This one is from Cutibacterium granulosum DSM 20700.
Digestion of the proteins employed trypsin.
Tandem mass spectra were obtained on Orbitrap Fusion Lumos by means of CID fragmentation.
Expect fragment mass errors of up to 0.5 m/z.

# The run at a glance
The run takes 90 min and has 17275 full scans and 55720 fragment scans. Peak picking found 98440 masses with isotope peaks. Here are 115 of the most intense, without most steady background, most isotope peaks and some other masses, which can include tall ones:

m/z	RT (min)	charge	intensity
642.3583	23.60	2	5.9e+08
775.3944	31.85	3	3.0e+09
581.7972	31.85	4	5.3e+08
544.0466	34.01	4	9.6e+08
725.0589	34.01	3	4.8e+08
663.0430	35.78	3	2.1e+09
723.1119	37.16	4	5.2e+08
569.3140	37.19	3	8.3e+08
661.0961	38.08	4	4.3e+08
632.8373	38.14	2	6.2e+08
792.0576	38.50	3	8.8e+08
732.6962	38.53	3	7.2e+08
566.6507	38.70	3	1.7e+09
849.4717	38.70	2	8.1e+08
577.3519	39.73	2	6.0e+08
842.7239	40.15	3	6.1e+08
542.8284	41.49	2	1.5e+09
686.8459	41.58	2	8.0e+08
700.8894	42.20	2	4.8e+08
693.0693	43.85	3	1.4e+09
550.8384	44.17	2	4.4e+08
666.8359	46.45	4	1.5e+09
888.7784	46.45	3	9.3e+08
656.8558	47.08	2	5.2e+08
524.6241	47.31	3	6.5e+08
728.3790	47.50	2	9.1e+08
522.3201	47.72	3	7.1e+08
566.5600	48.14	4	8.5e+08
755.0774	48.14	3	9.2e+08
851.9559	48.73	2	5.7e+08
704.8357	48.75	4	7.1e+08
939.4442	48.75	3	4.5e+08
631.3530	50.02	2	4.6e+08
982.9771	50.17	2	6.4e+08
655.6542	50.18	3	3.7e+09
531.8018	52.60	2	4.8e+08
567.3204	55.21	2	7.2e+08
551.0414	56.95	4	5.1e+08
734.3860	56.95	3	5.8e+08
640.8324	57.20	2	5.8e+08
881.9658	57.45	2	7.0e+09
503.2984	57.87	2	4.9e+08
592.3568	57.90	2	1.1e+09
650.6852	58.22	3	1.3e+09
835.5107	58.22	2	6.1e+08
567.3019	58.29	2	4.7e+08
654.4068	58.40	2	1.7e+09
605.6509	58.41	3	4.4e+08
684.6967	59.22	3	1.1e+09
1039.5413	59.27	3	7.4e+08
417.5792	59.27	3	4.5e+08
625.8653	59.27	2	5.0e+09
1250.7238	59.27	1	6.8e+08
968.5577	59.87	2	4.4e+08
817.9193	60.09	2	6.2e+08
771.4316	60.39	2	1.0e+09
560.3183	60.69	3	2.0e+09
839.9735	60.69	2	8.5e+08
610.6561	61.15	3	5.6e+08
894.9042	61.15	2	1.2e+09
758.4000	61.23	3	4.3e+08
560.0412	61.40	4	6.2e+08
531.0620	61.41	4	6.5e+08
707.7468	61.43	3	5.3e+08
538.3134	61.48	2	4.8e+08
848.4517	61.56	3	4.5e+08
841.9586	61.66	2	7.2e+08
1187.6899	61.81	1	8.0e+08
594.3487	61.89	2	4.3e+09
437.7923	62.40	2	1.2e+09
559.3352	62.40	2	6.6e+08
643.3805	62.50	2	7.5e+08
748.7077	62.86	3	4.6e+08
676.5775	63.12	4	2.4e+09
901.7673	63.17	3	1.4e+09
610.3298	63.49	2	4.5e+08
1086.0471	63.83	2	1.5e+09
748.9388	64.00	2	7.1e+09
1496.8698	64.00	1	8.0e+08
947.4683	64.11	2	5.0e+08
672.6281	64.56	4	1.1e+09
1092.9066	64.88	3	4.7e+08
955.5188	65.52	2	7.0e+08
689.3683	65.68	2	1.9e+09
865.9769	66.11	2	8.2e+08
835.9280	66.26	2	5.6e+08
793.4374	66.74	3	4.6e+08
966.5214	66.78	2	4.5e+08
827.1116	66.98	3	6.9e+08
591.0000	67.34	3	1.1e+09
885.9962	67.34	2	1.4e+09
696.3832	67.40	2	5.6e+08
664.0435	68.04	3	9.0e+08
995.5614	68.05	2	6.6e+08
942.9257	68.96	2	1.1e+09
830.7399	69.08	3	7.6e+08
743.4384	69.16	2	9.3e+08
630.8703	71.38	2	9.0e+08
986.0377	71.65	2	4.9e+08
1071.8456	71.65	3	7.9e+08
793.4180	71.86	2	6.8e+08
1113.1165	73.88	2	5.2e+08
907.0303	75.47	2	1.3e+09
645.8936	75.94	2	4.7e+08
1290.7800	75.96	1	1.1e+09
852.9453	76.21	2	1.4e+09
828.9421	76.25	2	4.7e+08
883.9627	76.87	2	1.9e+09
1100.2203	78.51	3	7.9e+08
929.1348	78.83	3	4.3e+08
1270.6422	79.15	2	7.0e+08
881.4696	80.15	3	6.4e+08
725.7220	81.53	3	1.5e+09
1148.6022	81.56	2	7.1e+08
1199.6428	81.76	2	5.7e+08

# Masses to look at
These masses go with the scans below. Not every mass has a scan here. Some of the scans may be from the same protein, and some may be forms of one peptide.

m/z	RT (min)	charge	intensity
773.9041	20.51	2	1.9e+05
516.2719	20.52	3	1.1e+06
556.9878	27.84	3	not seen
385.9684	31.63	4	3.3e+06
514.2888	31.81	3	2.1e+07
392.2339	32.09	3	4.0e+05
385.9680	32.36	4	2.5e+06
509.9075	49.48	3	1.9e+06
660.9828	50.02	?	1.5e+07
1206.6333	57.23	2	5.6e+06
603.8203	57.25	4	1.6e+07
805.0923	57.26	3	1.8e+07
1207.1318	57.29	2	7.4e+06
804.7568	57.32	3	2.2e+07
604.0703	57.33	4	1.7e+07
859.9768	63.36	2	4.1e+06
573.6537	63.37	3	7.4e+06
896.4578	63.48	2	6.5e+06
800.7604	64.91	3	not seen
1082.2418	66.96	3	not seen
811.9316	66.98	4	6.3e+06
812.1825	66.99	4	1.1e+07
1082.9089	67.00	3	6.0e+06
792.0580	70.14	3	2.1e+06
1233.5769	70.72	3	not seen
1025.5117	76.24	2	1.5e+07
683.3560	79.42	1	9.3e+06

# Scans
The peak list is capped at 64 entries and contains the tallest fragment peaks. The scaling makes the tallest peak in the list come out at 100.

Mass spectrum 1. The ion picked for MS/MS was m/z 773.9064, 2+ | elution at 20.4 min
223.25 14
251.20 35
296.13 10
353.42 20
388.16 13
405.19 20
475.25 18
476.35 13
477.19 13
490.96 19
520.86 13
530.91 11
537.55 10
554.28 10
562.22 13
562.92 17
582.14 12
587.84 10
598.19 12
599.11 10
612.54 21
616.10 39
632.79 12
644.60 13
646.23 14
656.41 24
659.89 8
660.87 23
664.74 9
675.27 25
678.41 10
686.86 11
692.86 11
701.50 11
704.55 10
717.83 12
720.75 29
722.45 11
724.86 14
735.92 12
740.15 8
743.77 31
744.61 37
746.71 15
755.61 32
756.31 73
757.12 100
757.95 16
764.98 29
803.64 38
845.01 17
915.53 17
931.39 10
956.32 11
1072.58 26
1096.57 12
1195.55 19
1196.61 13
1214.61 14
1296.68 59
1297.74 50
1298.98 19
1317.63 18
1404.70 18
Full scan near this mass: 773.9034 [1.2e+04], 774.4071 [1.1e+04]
Possible identities:
- IHTTYQQTVAATGR | 0.99
Protein: DNA polymerase I (polA, U1FAR7)
Fragment ions:
475.25 → y5
675.27 → y7
803.64 → y8
931.39 → y9
1195.55 → y11
1296.68 → y12
251.20 → b2
616.10 → b5
744.61 → b6
1072.58 → b9
1214.61 → b11
223.25 → a2
598.19 → b5-H2O or y11++
764.98 → precursor-H2O++
1297.74 → y12 iso1

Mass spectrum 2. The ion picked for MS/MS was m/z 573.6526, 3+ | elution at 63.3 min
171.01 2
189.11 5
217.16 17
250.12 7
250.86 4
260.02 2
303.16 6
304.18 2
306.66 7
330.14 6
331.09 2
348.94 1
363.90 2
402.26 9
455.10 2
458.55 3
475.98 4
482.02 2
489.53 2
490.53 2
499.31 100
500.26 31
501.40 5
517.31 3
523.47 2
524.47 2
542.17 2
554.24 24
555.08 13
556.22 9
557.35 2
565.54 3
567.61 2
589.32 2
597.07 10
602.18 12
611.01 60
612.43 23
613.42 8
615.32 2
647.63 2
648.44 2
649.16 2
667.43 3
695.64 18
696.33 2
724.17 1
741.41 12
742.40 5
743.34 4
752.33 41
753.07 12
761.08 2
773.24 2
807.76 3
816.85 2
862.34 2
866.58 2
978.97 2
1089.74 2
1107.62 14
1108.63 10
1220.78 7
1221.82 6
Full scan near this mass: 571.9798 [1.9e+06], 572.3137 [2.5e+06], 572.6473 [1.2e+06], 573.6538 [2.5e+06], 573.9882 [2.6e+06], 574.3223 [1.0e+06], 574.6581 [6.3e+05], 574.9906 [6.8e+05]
Possible identities:
- SELGLLHDLELPVQR | 0.99
Protein: DNA polymerase I (polA, U1FAR7)
Fragment ions:
303.16 → y2
402.26 → y3
499.31 → y4
250.12 → y4++
612.43 → y5
306.66 → y5++
741.41 → y6
695.64 → y12++
752.33 → y13++
217.16 → b2
330.14 → b3
1107.62 → b10
1220.78 → b11
611.01 → b11++
189.11 → a2
554.24 → b10++ or y9++
742.40 → y6 iso1
1108.63 → b10 iso1
1221.82 → b11 iso1

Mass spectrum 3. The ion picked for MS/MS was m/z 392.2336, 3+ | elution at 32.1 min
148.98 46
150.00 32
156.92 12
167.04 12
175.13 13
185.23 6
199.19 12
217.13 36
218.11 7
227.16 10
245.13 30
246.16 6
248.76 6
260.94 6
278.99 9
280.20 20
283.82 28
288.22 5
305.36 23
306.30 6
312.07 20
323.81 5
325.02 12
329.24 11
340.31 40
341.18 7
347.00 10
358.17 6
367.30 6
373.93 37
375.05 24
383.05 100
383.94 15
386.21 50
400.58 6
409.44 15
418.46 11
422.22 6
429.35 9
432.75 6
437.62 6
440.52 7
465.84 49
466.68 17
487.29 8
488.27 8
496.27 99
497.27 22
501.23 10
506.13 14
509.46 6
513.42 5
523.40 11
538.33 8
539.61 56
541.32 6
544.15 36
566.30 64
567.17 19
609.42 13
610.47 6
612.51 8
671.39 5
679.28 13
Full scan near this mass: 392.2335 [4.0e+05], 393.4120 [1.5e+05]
Possible identities:
- PFLAHLLAHR | 0.99
Protein: DNA polymerase I (polA, U1FAR7)
Fragment ions:
175.13 → y1
312.07 → y2
383.05 → y3
496.27 → y4
609.42 → y5
305.36 → y5++
373.93 → y6++
409.44 → y7++
465.84 → y8++
539.61 → y9++
245.13 → b2
358.17 → b3
429.35 → b4
566.30 → b5
283.82 → b5++
679.28 → b6
340.31 → b6++
501.23 → b9++
217.13 → a2
386.21 → precursor-H2O+++
383.94 → y3 iso1
497.27 → y4 iso1
567.17 → b5 iso1
610.47 → y5 iso1

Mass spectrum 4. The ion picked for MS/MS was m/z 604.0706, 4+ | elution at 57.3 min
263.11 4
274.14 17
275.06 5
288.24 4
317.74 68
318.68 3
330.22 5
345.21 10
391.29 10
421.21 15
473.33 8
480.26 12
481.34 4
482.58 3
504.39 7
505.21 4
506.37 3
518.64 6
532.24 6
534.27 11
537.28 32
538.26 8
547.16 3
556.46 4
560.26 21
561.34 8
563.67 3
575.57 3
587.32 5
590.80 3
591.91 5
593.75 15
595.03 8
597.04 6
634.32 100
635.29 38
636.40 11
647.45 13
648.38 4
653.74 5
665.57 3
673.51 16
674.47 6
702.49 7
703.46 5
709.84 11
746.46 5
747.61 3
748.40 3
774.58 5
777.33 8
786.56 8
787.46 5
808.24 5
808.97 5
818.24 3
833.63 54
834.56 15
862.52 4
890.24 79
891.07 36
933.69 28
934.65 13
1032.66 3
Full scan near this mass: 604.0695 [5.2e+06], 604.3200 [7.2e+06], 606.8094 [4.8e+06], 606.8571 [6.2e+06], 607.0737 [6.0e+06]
Possible identities:
- LIKDEEPSHIAVAFDLPGGTFR picked at isotope +1 | 0.90
Protein: DNA polymerase I (polA, U1FAR7)
Fragment ions:
480.26 → y4
537.28 → y5
634.32 → y6
317.74 → y6++
862.52 → y8
702.49 → b13++
833.63 → b15++
890.24 → b16++
593.75 → b16+++
673.51 → y13-H2O++
481.34 → y4 iso1
538.26 → y5 iso1
635.29 → y6 iso1

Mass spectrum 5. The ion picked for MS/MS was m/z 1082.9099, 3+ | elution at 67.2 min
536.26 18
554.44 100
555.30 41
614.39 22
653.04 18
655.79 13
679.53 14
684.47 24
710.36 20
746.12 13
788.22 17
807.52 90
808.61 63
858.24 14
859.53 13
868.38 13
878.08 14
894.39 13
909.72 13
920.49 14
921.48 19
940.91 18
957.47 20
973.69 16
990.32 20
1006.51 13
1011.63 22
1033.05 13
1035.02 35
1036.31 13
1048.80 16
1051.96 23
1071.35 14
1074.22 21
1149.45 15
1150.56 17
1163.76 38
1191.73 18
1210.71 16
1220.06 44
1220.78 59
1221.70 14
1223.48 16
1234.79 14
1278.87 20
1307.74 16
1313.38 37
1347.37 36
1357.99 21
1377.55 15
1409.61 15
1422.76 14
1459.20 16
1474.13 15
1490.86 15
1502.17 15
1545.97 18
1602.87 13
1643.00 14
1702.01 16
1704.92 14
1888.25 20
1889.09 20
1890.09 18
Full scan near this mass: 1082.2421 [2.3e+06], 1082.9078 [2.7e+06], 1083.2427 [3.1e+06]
Possible identities:
- YLVSPERYPELAALVGEHADNLPGVPGVGPK picked at isotope +2 | 0.90
- YLVSPERYPELAALVGEHADN(+0.98)LPGVPGVGPK picked at isotope +1 | 0.10
A deamidated peptide is hard to tell from a heavier isotope of the unmodified one.
Protein: DNA polymerase I (polA, U1FAR7)
Fragment ions, taking the likeliest candidate:
554.44 → y6
807.52 → y9
920.49 → y10
1035.02 → y11
1220.78 → y13
1357.99 → y14
679.53 → y14++
1643.00 → y17
1006.51 → y21++
1278.87 → y25++
957.47 → y28+++
1234.79 → b10
1602.87 → b14
1702.01 → b15
1888.25 → b17
1048.80 → b19++
1220.06 → b22++
1210.71 → b22-H2O++
710.36 → y8 or b12++
555.30 → y6 iso1
1221.70 → y13 iso1
1889.09 → b17 iso1

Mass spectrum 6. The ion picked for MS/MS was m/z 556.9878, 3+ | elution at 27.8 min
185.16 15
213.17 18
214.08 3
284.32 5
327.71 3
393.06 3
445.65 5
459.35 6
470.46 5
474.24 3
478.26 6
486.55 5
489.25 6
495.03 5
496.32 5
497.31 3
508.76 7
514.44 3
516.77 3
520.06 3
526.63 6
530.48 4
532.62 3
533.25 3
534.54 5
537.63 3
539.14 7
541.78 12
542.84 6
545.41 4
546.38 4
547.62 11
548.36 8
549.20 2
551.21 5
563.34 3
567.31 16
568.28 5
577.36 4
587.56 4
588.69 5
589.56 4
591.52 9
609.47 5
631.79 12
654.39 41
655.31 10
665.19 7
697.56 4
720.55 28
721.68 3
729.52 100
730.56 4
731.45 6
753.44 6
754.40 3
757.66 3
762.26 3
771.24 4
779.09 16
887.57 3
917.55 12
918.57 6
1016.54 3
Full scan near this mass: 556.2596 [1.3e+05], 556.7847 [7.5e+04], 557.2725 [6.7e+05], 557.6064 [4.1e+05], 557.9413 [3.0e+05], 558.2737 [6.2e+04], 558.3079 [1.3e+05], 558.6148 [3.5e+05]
Possible identities:
- KTQHPFLAHLLAHR | 0.30
- other | 0.70
Protein: DNA polymerase I (polA, U1FAR7), if the peptide is right
Fragment ions:
496.32 → y4
609.47 → y5
720.55 → y12++
591.52 → y5-H2O
729.52 → y6-NH3
213.17 → b2-NH3
730.56 → y6-NH3 iso1

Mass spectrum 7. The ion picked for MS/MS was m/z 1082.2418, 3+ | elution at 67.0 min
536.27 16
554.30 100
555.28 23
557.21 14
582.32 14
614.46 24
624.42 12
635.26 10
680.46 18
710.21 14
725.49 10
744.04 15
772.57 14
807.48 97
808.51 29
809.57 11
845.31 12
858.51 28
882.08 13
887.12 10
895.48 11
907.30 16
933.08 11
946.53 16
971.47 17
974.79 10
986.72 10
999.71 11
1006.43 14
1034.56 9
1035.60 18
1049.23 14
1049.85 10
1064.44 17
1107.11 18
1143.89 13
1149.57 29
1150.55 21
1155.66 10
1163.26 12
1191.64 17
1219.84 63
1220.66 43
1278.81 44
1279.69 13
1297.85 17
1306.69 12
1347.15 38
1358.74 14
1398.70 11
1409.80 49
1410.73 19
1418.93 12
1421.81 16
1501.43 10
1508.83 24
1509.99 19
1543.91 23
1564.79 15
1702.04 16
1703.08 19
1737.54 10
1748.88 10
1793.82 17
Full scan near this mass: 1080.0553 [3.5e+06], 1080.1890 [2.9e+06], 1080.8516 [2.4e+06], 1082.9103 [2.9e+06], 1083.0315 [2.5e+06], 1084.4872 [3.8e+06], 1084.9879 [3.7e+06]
Possible identities:
- YLVSPERYPELAALVGEHADNLPGVPGVGPK | 0.90
Protein: DNA polymerase I (polA, U1FAR7)
Fragment ions:
554.30 → y6
807.48 → y9
1034.56 → y11
1149.57 → y12
1220.66 → y13
744.04 → y15++
1543.91 → y16
772.57 → y16++
1278.81 → y25++
845.31 → b7
1702.04 → b15
1163.26 → b21++
1219.84 → b22++
1501.43 → b29++
536.27 → y6-H2O
1191.64 → y24-H2O++
555.28 → y6 iso1
808.51 → y9 iso1
1150.55 → y12 iso1
1703.08 → b15 iso1

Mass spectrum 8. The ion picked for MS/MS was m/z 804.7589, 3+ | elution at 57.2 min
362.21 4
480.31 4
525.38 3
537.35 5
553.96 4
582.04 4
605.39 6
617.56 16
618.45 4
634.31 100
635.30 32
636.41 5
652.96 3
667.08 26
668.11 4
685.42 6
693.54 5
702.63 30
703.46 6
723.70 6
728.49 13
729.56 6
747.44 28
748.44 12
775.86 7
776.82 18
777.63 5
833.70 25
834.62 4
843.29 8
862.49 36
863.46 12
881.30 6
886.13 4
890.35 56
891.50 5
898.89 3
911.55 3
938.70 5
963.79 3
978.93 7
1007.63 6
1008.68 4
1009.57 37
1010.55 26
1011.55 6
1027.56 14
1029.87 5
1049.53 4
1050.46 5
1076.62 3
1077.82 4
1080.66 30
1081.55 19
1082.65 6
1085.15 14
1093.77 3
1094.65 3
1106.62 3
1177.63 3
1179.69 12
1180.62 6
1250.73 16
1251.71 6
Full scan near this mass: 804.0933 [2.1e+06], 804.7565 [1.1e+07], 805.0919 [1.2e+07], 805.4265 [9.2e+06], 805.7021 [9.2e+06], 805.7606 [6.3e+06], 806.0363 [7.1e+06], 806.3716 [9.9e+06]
Possible identities:
- LIKDEEPSHIAVAFDLPGGTFR | 0.99
Protein: DNA polymerase I (polA, U1FAR7)
Fragment ions:
480.31 → y4
537.35 → y5
634.31 → y6
747.44 → y7
862.49 → y8
1009.57 → y9
1080.66 → y10
1179.69 → y11
1250.73 → y12
1093.77 → y20++
728.49 → b6
1049.53 → b9
525.38 → b9++
617.56 → b11++
667.08 → b12++
702.63 → b13++
833.70 → b15++
890.35 → b16++
938.70 → b17++
635.30 → y6 iso1
748.44 → y7 iso1
863.46 → y8 iso1
1010.55 → y9 iso1
1081.55 → y10 iso1
1180.62 → y11 iso1
1251.71 → y12 iso1

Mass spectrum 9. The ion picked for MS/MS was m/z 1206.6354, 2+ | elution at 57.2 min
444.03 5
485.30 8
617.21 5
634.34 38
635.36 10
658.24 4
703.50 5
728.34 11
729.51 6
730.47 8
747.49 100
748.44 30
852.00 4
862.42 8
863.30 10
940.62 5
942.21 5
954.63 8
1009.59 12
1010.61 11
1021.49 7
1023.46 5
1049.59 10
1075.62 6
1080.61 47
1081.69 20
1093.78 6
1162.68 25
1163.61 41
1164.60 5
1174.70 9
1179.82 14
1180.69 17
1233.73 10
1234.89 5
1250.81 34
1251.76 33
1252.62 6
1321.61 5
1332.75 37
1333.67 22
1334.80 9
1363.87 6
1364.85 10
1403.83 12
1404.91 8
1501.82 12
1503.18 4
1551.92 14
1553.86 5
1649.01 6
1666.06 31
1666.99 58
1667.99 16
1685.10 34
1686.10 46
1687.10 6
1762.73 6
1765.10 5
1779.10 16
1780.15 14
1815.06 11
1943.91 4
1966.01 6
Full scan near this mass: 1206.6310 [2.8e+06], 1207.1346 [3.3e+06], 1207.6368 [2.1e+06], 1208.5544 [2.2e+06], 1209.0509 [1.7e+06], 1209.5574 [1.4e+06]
The same neutral mass as scan 8, at another charge and at about the same time. The peaks in common include that scan's y6, y7, y8, y9, y10, y11, y12 and y20++.
Possible identities:
- LIKDEEPSHIAVAFDLPGGTFR | 0.90
Protein: DNA polymerase I (polA, U1FAR7)
Fragment ions:
634.34 → y6
747.49 → y7
862.42 → y8
1009.59 → y9
1080.61 → y10
1179.82 → y11
1250.81 → y12
1363.87 → y13
1685.10 → y16
1093.78 → y20++
728.34 → b6
1049.59 → b9
1162.68 → b10
1233.73 → b11
1332.75 → b12
1403.83 → b13
1666.06 → b15
1779.10 → b16
730.47 → y7-NH3
1649.01 → b15-NH3
1021.49 → a9
635.36 → y6 iso1
748.44 → y7 iso1
1081.69 → y10 iso1
1234.89 → b11 iso1
1251.76 → y12 iso1
1333.67 → b12 iso1
1404.91 → b13 iso1
1780.15 → b16 iso1

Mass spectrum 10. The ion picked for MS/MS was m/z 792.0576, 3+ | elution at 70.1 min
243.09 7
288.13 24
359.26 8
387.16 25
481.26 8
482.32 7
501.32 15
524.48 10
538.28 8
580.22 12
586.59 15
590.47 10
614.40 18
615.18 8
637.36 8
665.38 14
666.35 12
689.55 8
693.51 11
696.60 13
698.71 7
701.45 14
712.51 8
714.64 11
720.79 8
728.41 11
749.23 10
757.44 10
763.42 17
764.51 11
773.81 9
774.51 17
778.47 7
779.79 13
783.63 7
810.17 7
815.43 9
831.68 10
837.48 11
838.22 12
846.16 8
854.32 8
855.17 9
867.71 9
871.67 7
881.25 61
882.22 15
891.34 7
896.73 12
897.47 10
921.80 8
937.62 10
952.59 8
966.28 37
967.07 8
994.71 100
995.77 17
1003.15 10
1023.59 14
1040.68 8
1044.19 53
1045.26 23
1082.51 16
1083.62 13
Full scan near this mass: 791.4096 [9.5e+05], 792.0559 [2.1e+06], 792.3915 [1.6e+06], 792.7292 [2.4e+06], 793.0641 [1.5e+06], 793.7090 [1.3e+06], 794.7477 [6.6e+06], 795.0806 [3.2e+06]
Possible identities:
- GMVVGGLSC(+57.02)DTELAAYLLHPDR | 0.90
Protein: DNA polymerase I (polA, U1FAR7)
Fragment ions:
524.48 → y4
637.36 → y5
757.44 → y13++
837.48 → y14++
881.25 → y15++
937.62 → y16++
966.28 → y17++
1044.19 → y19++
288.13 → b3
501.32 → b6
614.40 → b7
701.45 → b8
359.26 → a4
387.16 → y3 or b4
994.71 → y18++ or b19++

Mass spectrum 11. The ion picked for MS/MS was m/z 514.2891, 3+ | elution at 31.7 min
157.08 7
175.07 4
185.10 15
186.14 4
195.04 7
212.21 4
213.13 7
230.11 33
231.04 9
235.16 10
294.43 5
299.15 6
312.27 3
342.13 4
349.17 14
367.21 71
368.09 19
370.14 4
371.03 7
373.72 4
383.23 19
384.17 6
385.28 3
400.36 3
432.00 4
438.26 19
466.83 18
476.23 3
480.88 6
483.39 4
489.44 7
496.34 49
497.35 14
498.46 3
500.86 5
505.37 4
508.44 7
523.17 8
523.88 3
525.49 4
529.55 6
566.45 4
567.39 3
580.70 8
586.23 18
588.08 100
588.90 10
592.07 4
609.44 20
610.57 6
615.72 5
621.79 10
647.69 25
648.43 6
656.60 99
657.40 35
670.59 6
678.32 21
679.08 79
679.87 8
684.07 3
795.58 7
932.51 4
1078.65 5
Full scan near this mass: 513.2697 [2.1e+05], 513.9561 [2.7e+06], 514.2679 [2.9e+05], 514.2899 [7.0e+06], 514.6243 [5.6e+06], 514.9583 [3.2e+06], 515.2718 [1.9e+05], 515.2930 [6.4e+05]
Compared with scan 3, the neutral mass is about 366.17 Da heavier. The peaks in common include scan 3's y1, y2, y3, y4, y5 and y6++. Moved by the same mass, divided by the ion's charge: scan 3's b4 to 795.58 (b7 here), b5 to 932.51 (b8 here), b5++ to 466.83 (b8++ here), b9++ to 684.07 (b12++ here).
Possible identities:
- TQHPFLAHLLAHR | 0.99
Protein: DNA polymerase I (polA, U1FAR7)
Fragment ions:
175.07 → y1
312.27 → y2
383.23 → y3
496.34 → y4
609.44 → y5
373.72 → y6++
588.08 → y10++
656.60 → y11++
438.26 → y11+++
230.11 → b2
367.21 → b3
795.58 → b7
932.51 → b8
466.83 → b8++
684.07 → b12++
212.21 → b2-H2O
213.13 → b2-NH3
349.17 → b3-H2O
368.09 → b3 iso1
384.17 → y3 iso1
497.35 → y4 iso1
610.57 → y5 iso1

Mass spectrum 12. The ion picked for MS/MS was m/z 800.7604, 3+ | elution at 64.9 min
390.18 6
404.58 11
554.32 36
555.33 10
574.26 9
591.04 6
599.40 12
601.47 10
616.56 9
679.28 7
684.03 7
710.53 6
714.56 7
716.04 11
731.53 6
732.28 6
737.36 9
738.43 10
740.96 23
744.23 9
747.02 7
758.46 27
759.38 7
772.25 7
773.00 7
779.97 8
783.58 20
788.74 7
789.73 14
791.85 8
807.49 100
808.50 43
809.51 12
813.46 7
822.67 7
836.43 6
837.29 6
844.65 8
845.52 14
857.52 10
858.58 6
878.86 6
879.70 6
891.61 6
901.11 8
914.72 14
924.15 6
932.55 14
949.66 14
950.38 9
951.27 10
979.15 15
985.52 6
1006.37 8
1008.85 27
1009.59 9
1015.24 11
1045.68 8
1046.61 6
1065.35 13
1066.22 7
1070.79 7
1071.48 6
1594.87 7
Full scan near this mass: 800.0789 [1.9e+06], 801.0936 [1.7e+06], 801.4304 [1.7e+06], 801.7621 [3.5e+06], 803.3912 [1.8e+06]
Against scan 7, this peptide measures about 844.44 Da lighter. The peaks in common include scan 7's y6, y9 and y15++. Shifted by that mass, divided by the ion's charge: that scan's b15 to 857.52 (b8 here), b21++ to 740.96 (b14++ here).
Possible identities:
- YPELAALVGEHADNLPGVPGVGPK | 0.99
Protein: DNA polymerase I (polA, U1FAR7)
Fragment ions:
554.32 → y6
710.53 → y8
807.49 → y9
404.58 → y9++
679.28 → y14++
744.23 → y15++
949.66 → y20++
1006.37 → y21++
390.18 → b3
574.26 → b5
758.46 → b7
857.52 → b8
591.04 → b11++
684.03 → b13++
740.96 → b14++
924.15 → b18++
555.33 → y6 iso1
759.38 → b7 iso1
808.50 → y9 iso1
858.58 → b8 iso1

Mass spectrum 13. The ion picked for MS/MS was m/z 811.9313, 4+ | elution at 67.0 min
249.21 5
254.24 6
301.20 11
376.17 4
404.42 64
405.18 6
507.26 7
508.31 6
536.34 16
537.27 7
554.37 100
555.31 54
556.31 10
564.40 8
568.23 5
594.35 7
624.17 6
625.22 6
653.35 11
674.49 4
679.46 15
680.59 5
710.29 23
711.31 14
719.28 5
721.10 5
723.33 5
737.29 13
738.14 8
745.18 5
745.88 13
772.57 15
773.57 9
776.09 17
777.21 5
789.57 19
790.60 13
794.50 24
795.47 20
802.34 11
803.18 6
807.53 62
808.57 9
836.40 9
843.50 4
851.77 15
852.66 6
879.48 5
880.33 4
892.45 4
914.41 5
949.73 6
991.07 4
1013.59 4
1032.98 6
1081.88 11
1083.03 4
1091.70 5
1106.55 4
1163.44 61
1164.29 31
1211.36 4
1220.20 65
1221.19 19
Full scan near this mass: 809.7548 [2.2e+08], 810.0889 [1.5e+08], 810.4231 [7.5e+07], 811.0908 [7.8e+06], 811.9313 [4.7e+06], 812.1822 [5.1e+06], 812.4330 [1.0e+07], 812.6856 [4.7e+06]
Same neutral mass as scan 7, in a different charge state and at about the same time. The peaks in common include that scan's b21++, y6, y9 and y16++.
Possible identities:
- YLVSPERYPELAALVGEHADNLPGVPGVGPK | 0.99
Protein: DNA polymerase I (polA, U1FAR7)
Fragment ions:
301.20 → y3
554.37 → y6
653.35 → y7
710.29 → y8
807.53 → y9
404.42 → y9++
679.46 → y14++
772.57 → y16++
949.73 → y20++
376.17 → b3
674.49 → b11++
745.88 → b13++
802.34 → b14++
851.77 → b15++
1163.44 → b21++
776.09 → b21+++
536.34 → y6-H2O
789.57 → y9-H2O
249.21 → a2
808.57 → y9 iso1

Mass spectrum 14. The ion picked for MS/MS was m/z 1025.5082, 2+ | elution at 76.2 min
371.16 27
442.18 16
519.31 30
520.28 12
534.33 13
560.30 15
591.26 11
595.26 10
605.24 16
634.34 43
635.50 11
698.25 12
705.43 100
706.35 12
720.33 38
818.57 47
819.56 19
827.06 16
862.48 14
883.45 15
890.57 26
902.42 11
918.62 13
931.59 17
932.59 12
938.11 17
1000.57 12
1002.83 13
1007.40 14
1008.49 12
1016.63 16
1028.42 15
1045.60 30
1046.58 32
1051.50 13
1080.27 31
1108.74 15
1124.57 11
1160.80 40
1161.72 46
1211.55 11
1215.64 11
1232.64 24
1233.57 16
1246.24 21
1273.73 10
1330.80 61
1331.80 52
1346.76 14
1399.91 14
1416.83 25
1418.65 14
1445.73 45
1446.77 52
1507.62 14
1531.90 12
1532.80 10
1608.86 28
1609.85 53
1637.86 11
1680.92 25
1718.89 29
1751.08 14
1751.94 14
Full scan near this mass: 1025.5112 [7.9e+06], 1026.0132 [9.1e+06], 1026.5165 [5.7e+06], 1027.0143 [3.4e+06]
Possible identities:
- WLAAYDGLDNLLADADSVK | 0.99
Protein: DNA polymerase I (polA, U1FAR7)
Fragment ions:
519.31 → y5
634.34 → y6
705.43 → y7
818.57 → y8
931.59 → y9
1045.60 → y10
1160.80 → y11
1273.73 → y12
1330.80 → y13
1445.73 → y14
1608.86 → y15
371.16 → b3
442.18 → b4
605.24 → b5
720.33 → b6
890.57 → b8
1232.64 → b11
1416.83 → b13
1531.90 → b14
1215.64 → b11-NH3
862.48 → a8
1016.63 → precursor-H2O++
520.28 → y5 iso1
635.50 → y6 iso1
706.35 → y7 iso1
819.56 → y8 iso1
932.59 → y9 iso1
1233.57 → b11 iso1
1331.80 → y13 iso1
1532.80 → b14 iso1

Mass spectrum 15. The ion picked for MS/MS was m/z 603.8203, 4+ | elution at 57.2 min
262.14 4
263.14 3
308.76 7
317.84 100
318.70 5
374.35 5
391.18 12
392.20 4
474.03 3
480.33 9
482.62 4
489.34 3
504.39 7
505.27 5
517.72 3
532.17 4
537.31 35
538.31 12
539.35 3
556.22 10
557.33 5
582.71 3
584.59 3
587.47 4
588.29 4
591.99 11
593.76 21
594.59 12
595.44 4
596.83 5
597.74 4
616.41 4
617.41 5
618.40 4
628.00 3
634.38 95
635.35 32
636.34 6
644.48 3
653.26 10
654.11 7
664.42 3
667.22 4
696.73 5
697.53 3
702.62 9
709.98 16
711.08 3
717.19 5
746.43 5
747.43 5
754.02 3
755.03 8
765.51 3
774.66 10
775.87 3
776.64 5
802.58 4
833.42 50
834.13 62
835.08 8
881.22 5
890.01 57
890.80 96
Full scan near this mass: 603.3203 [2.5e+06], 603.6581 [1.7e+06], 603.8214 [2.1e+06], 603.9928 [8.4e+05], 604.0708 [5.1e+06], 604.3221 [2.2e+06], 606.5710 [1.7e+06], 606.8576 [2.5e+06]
Same neutral mass as scan 8, in a different charge state and at about the same time. The peaks in common include scan 8's b13++, b15++, b16++, y4, y5 and y6.
Possible identities:
- LIKDEEPSHIAVAFDLPGGTFR | 0.99
Protein: DNA polymerase I (polA, U1FAR7)
Fragment ions:
480.33 → y4
537.31 → y5
634.38 → y6
317.84 → y6++
702.62 → b13++
833.42 → b15++
556.22 → b15+++
890.01 → b16++
593.76 → b16+++
538.31 → y5 iso1
635.35 → y6 iso1

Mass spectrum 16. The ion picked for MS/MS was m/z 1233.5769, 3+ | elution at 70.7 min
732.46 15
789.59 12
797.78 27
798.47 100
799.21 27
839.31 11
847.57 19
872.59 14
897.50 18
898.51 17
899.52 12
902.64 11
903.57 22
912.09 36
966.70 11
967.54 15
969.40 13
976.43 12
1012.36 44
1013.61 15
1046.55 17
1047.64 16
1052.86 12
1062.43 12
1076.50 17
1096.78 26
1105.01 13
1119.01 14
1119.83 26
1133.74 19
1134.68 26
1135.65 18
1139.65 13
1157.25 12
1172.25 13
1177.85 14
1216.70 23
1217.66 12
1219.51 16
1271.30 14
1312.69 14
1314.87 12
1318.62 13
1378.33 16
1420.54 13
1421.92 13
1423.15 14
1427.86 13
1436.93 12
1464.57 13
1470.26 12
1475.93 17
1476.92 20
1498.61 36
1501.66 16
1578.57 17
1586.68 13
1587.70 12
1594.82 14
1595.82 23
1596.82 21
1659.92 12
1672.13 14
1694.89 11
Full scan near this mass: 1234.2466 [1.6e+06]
Possible identities:
- AMEGTDGAQDSAQTVDVTVQVPGEGELDSWLQ(+0.98)AHR | 0.40
- other | 0.60
Protein: DNA polymerase I (polA, U1FAR7), if the peptide is right
Fragment ions:
1312.69 → y11
1498.61 → y13
1595.82 → y14
798.47 → y14++
1694.89 → y15
912.09 → y16++
1012.36 → y18++
1119.01 → y20++
1219.51 → y22++
1318.62 → y24++
976.43 → b10
1134.68 → b12
1052.86 → b21++ or y19-H2O++
1135.65 → b12 iso1
1596.82 → y14 iso1

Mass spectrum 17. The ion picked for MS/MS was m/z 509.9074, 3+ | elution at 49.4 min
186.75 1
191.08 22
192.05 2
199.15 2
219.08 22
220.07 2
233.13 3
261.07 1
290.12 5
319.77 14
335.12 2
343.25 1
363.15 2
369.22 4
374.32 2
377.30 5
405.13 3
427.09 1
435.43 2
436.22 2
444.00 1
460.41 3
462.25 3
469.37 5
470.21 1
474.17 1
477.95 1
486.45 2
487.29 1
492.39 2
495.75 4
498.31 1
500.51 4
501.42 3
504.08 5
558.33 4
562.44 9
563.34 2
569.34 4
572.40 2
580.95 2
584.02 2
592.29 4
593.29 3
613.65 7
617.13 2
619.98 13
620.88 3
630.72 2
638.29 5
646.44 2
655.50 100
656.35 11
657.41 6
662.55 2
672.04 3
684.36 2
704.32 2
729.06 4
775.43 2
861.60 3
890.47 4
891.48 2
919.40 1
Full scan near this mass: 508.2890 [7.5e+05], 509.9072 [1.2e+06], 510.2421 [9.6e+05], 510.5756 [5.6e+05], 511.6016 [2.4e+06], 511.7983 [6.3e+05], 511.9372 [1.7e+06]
Possible identities:
- AFADWLADPHC(+57.02)PK | 0.99
Protein: DNA polymerase I (polA, U1FAR7)
Fragment ions:
638.29 → y5
319.77 → y5++
469.37 → y8++
562.44 → y9++
619.98 → y10++
655.50 → y11++
729.06 → y12++
219.08 → b2
290.12 → b3
405.13 → b4
890.47 → b8
191.08 → a2
891.48 → b8 iso1

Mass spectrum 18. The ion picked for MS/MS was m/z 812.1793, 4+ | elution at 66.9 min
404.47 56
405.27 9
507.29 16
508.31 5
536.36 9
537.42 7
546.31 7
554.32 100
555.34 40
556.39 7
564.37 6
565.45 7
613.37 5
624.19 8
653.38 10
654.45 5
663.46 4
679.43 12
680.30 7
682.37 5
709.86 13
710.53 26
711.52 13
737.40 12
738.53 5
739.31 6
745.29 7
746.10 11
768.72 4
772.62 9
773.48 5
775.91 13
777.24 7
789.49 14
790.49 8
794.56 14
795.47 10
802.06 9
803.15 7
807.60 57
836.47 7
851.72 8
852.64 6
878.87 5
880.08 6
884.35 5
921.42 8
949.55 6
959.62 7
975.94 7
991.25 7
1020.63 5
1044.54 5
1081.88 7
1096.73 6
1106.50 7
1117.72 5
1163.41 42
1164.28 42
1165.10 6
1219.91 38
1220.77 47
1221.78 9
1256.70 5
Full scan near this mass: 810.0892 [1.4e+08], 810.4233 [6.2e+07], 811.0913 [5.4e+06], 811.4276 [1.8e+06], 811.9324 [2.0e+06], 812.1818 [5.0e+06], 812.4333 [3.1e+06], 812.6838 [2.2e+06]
Possible identities:
- YLVSPERYPELAALVGEHADN(+0.98)LPGVPGVGPK | 0.45
- YLVSPERYPELAALVGEHADNLPGVPGVGPK picked at isotope +1 | 0.35
- other | 0.20
Protein: DNA polymerase I (polA, U1FAR7)
Fragment ions, taking the likeliest candidate:
554.32 → y6
653.38 → y7
710.53 → y8
807.60 → y9
404.47 → y9++
1221.78 → y13
709.86 → b12++
802.06 → b14++
851.72 → b15++
880.08 → b16++
1163.41 → b21++
1219.91 → b22++
536.36 → y6-H2O
789.49 → y9-H2O
555.34 → y6 iso1
654.45 → y7 iso1
711.52 → y8 iso1
790.49 → y9-H2O iso1

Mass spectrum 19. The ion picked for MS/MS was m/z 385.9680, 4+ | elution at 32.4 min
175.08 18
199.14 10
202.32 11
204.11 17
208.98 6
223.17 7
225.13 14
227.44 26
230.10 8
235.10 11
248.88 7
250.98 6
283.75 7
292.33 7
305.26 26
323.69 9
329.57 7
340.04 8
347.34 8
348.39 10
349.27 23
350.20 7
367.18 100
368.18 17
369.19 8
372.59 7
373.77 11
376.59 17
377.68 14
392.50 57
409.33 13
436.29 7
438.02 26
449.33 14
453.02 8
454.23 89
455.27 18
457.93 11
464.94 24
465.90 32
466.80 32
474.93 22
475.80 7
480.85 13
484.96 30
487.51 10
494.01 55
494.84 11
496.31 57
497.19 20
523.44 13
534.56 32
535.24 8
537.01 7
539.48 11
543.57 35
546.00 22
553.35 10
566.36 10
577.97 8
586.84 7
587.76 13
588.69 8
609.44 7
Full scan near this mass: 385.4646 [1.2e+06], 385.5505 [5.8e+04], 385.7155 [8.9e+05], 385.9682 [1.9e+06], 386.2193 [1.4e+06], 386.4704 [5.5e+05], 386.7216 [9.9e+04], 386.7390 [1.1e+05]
Same neutral mass as scan 11, at another charge. Shared peaks include scan 11's b2, b3, y1, y4, y5, y6++ and y10++.
Possible identities:
- TQHPFLAHLLAHR | 0.99
Protein: DNA polymerase I (polA, U1FAR7)
Fragment ions:
175.08 → y1
496.31 → y4
609.44 → y5
373.77 → y6++
409.33 → y7++
465.90 → y8++
539.48 → y9++
587.76 → y10++
392.50 → y10+++
230.10 → b2
367.18 → b3
523.44 → b9++
349.27 → b3-H2O or b9+++
368.18 → b3 iso1
497.19 → y4 iso1

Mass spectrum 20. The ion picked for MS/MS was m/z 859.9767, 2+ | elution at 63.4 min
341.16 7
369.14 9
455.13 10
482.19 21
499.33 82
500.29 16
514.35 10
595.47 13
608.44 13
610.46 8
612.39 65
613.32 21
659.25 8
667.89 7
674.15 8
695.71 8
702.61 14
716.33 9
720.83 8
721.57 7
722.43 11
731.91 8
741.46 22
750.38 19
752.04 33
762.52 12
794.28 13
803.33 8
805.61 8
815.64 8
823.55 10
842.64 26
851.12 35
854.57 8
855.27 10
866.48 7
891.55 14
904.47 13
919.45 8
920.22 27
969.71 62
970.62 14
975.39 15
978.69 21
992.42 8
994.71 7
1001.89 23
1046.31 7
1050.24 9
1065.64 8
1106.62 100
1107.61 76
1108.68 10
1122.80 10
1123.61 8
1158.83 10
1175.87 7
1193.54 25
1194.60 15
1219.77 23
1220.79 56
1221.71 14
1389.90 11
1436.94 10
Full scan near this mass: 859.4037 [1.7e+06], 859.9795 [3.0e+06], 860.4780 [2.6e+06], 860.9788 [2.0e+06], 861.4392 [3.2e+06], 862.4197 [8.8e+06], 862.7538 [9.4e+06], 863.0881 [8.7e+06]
The same neutral mass as scan 2, at another charge and at about the same time. Shared peaks include that scan's b11, y4, y5, y6, y12++ and y13++.
Possible identities:
- SELGLLHDLELPVQR | 0.99
Protein: DNA polymerase I (polA, U1FAR7)
Fragment ions:
499.33 → y4
612.39 → y5
741.46 → y6
854.57 → y7
969.71 → y8
1106.62 → y9
1219.77 → y10
610.46 → y10++
1389.90 → y12
695.71 → y12++
752.04 → y13++
500.29 → b5
750.38 → b7
978.69 → b9
1220.79 → b11
369.14 → b4-H2O
722.43 → a7
595.47 → b6-H2O or y5-NH3
851.12 → precursor-H2O++
970.62 → y8 iso1
1221.71 → b11 iso1

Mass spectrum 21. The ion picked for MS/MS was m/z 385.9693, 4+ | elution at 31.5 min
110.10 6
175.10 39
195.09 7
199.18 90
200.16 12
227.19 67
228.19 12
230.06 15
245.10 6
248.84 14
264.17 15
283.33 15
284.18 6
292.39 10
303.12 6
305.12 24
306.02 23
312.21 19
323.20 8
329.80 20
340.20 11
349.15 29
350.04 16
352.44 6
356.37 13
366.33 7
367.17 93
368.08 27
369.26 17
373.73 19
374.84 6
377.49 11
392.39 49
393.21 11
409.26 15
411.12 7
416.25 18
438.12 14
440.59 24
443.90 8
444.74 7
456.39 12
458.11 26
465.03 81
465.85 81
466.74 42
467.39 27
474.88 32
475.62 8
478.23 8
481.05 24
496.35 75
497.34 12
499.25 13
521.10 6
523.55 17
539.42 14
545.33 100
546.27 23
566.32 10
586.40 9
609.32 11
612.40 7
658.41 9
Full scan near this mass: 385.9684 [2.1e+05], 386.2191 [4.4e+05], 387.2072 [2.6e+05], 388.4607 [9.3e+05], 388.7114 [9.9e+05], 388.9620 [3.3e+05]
Same neutral mass as scan 11, in a different charge state and at about the same time. Recurring here: scan 11's b2, b3, y1, y2, y4, y5 and y6++.
Possible identities:
- TQHPFLAHLLAHR | 0.99
Protein: DNA polymerase I (polA, U1FAR7)
Fragment ions:
175.10 → y1
312.21 → y2
496.35 → y4
248.84 → y4++
609.32 → y5
373.73 → y6++
409.26 → y7++
465.85 → y8++
539.42 → y9++
392.39 → y10+++
230.06 → b2
367.17 → b3
523.55 → b9++
478.23 → y4-H2O
110.10 → Imm-H
368.08 → b3 iso1
497.34 → y4 iso1

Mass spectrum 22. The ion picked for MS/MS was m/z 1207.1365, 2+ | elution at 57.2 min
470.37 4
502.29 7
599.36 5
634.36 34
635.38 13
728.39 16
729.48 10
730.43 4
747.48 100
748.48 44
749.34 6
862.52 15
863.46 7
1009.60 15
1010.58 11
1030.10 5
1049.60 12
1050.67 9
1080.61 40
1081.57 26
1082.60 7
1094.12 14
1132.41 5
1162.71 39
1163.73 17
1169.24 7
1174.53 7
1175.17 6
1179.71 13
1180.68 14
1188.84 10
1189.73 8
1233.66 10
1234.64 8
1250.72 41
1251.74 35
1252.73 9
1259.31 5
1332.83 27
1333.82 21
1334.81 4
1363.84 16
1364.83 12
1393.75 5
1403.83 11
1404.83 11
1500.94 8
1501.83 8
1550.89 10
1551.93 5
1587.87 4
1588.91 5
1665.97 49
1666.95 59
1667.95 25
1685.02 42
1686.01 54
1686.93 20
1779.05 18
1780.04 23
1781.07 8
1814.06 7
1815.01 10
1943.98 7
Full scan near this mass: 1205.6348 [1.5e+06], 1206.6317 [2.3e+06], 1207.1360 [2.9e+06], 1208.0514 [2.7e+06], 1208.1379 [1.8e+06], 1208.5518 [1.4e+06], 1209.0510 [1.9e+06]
Possible identities:
- LIKDEEPSHIAVAFDLPGGTFR picked at isotope +1 | 0.99
Protein: DNA polymerase I (polA, U1FAR7)
Fragment ions:
634.36 → y6
747.48 → y7
862.52 → y8
1009.60 → y9
1080.61 → y10
1179.71 → y11
1250.72 → y12
1363.84 → y13
1500.94 → y14
1587.87 → y15
1685.02 → y16
1814.06 → y17
470.37 → b4
599.36 → b5
728.39 → b6
1049.60 → b9
1162.71 → b10
1233.66 → b11
1332.83 → b12
1403.83 → b13
1550.89 → b14
1665.97 → b15
1779.05 → b16
635.38 → y6 iso1
748.48 → y7 iso1
863.46 → y8 iso1
1010.58 → y9 iso1
1050.67 → b9 iso1
1081.57 → y10 iso1
1163.73 → b10 iso1
1234.64 → b11 iso1
1251.74 → y12 iso1
1333.82 → b12 iso1
1364.83 → y13 iso1
1404.83 → b13 iso1
1501.83 → y14 iso1
1551.93 → b14 iso1
1588.91 → y15 iso1
1686.01 → y16 iso1
1780.04 → b16 iso1
1815.01 → y17 iso1

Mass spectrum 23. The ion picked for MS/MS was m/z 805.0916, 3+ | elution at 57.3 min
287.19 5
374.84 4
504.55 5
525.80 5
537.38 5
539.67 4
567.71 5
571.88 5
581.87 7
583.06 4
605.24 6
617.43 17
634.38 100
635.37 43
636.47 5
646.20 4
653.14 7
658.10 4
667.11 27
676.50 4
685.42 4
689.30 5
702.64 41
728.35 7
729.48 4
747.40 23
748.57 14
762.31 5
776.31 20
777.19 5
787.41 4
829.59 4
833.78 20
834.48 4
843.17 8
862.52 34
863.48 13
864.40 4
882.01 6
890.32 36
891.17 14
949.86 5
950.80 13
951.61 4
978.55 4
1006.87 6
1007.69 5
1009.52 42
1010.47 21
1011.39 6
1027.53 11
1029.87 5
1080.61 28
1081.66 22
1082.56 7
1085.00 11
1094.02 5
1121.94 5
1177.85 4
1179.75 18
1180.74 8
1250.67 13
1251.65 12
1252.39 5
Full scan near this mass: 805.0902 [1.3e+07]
Possible identities:
- LIKDEEPSHIAVAFDLPGGTFR picked at isotope +1 | 0.99
Protein: DNA polymerase I (polA, U1FAR7)
Fragment ions:
537.38 → y5
634.38 → y6
747.40 → y7
862.52 → y8
1009.52 → y9
1080.61 → y10
1179.75 → y11
1250.67 → y12
843.17 → y16++
728.35 → b6
667.11 → b12++
702.64 → b13++
776.31 → b14++
833.78 → b15++
890.32 → b16++
635.37 → y6 iso1
748.57 → y7 iso1
863.48 → y8 iso1
1010.47 → y9 iso1
1081.66 → y10 iso1
1180.74 → y11 iso1
1251.65 → y12 iso1

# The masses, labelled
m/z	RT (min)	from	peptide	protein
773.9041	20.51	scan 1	IHTTYQQTVAATGR	polA
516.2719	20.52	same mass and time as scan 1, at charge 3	IHTTYQQTVAATGR	polA
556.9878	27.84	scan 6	KTQHPFLAHLLAHR (only a guess)	polA, if the peptide is right
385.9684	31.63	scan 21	TQHPFLAHLLAHR	polA
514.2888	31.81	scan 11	TQHPFLAHLLAHR	polA
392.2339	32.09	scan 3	PFLAHLLAHR	polA
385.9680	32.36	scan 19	TQHPFLAHLLAHR	polA
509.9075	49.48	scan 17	AFADWLADPHC(+57.02)PK	polA
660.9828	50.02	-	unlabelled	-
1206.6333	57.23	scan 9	LIKDEEPSHIAVAFDLPGGTFR	polA
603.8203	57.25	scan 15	LIKDEEPSHIAVAFDLPGGTFR	polA
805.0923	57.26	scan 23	LIKDEEPSHIAVAFDLPGGTFR picked at isotope +1	polA
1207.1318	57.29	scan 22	LIKDEEPSHIAVAFDLPGGTFR picked at isotope +1	polA
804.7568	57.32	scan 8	LIKDEEPSHIAVAFDLPGGTFR	polA
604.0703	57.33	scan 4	LIKDEEPSHIAVAFDLPGGTFR picked at isotope +1	polA
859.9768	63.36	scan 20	SELGLLHDLELPVQR	polA
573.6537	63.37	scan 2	SELGLLHDLELPVQR	polA
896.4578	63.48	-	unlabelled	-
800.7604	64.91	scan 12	YPELAALVGEHADNLPGVPGVGPK	polA
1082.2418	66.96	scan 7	YLVSPERYPELAALVGEHADNLPGVPGVGPK	polA
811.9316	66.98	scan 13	YLVSPERYPELAALVGEHADNLPGVPGVGPK	polA
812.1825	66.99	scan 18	YLVSPERYPELAALVGEHADN(+0.98)LPGVPGVGPK (modification uncertain)	polA
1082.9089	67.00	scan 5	YLVSPERYPELAALVGEHADNLPGVPGVGPK picked at isotope +2	polA
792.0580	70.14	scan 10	GMVVGGLSC(+57.02)DTELAAYLLHPDR	polA
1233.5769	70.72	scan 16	AMEGTDGAQDSAQTVDVTVQVPGEGELDSWLQ(+0.98)AHR (only a guess)	polA, if the peptide is right
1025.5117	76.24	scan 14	WLAAYDGLDNLLADADSVK	polA
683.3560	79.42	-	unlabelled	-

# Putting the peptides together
- Scans 1, 2, 3, 4, 5, 7, 8, 9, 10, 11, 12, 13, 14, 15, 17, 18, 19, 20, 21, 22 and 23: 10 peptides of DNA polymerase I (polA, U1FAR7). These scans cover residues 49-70, 173-203, 208-226, 370-382, 398-419, 481-495, 580-592 and 614-627 of its 889 residues. Scans 6 and 16 may belong here too.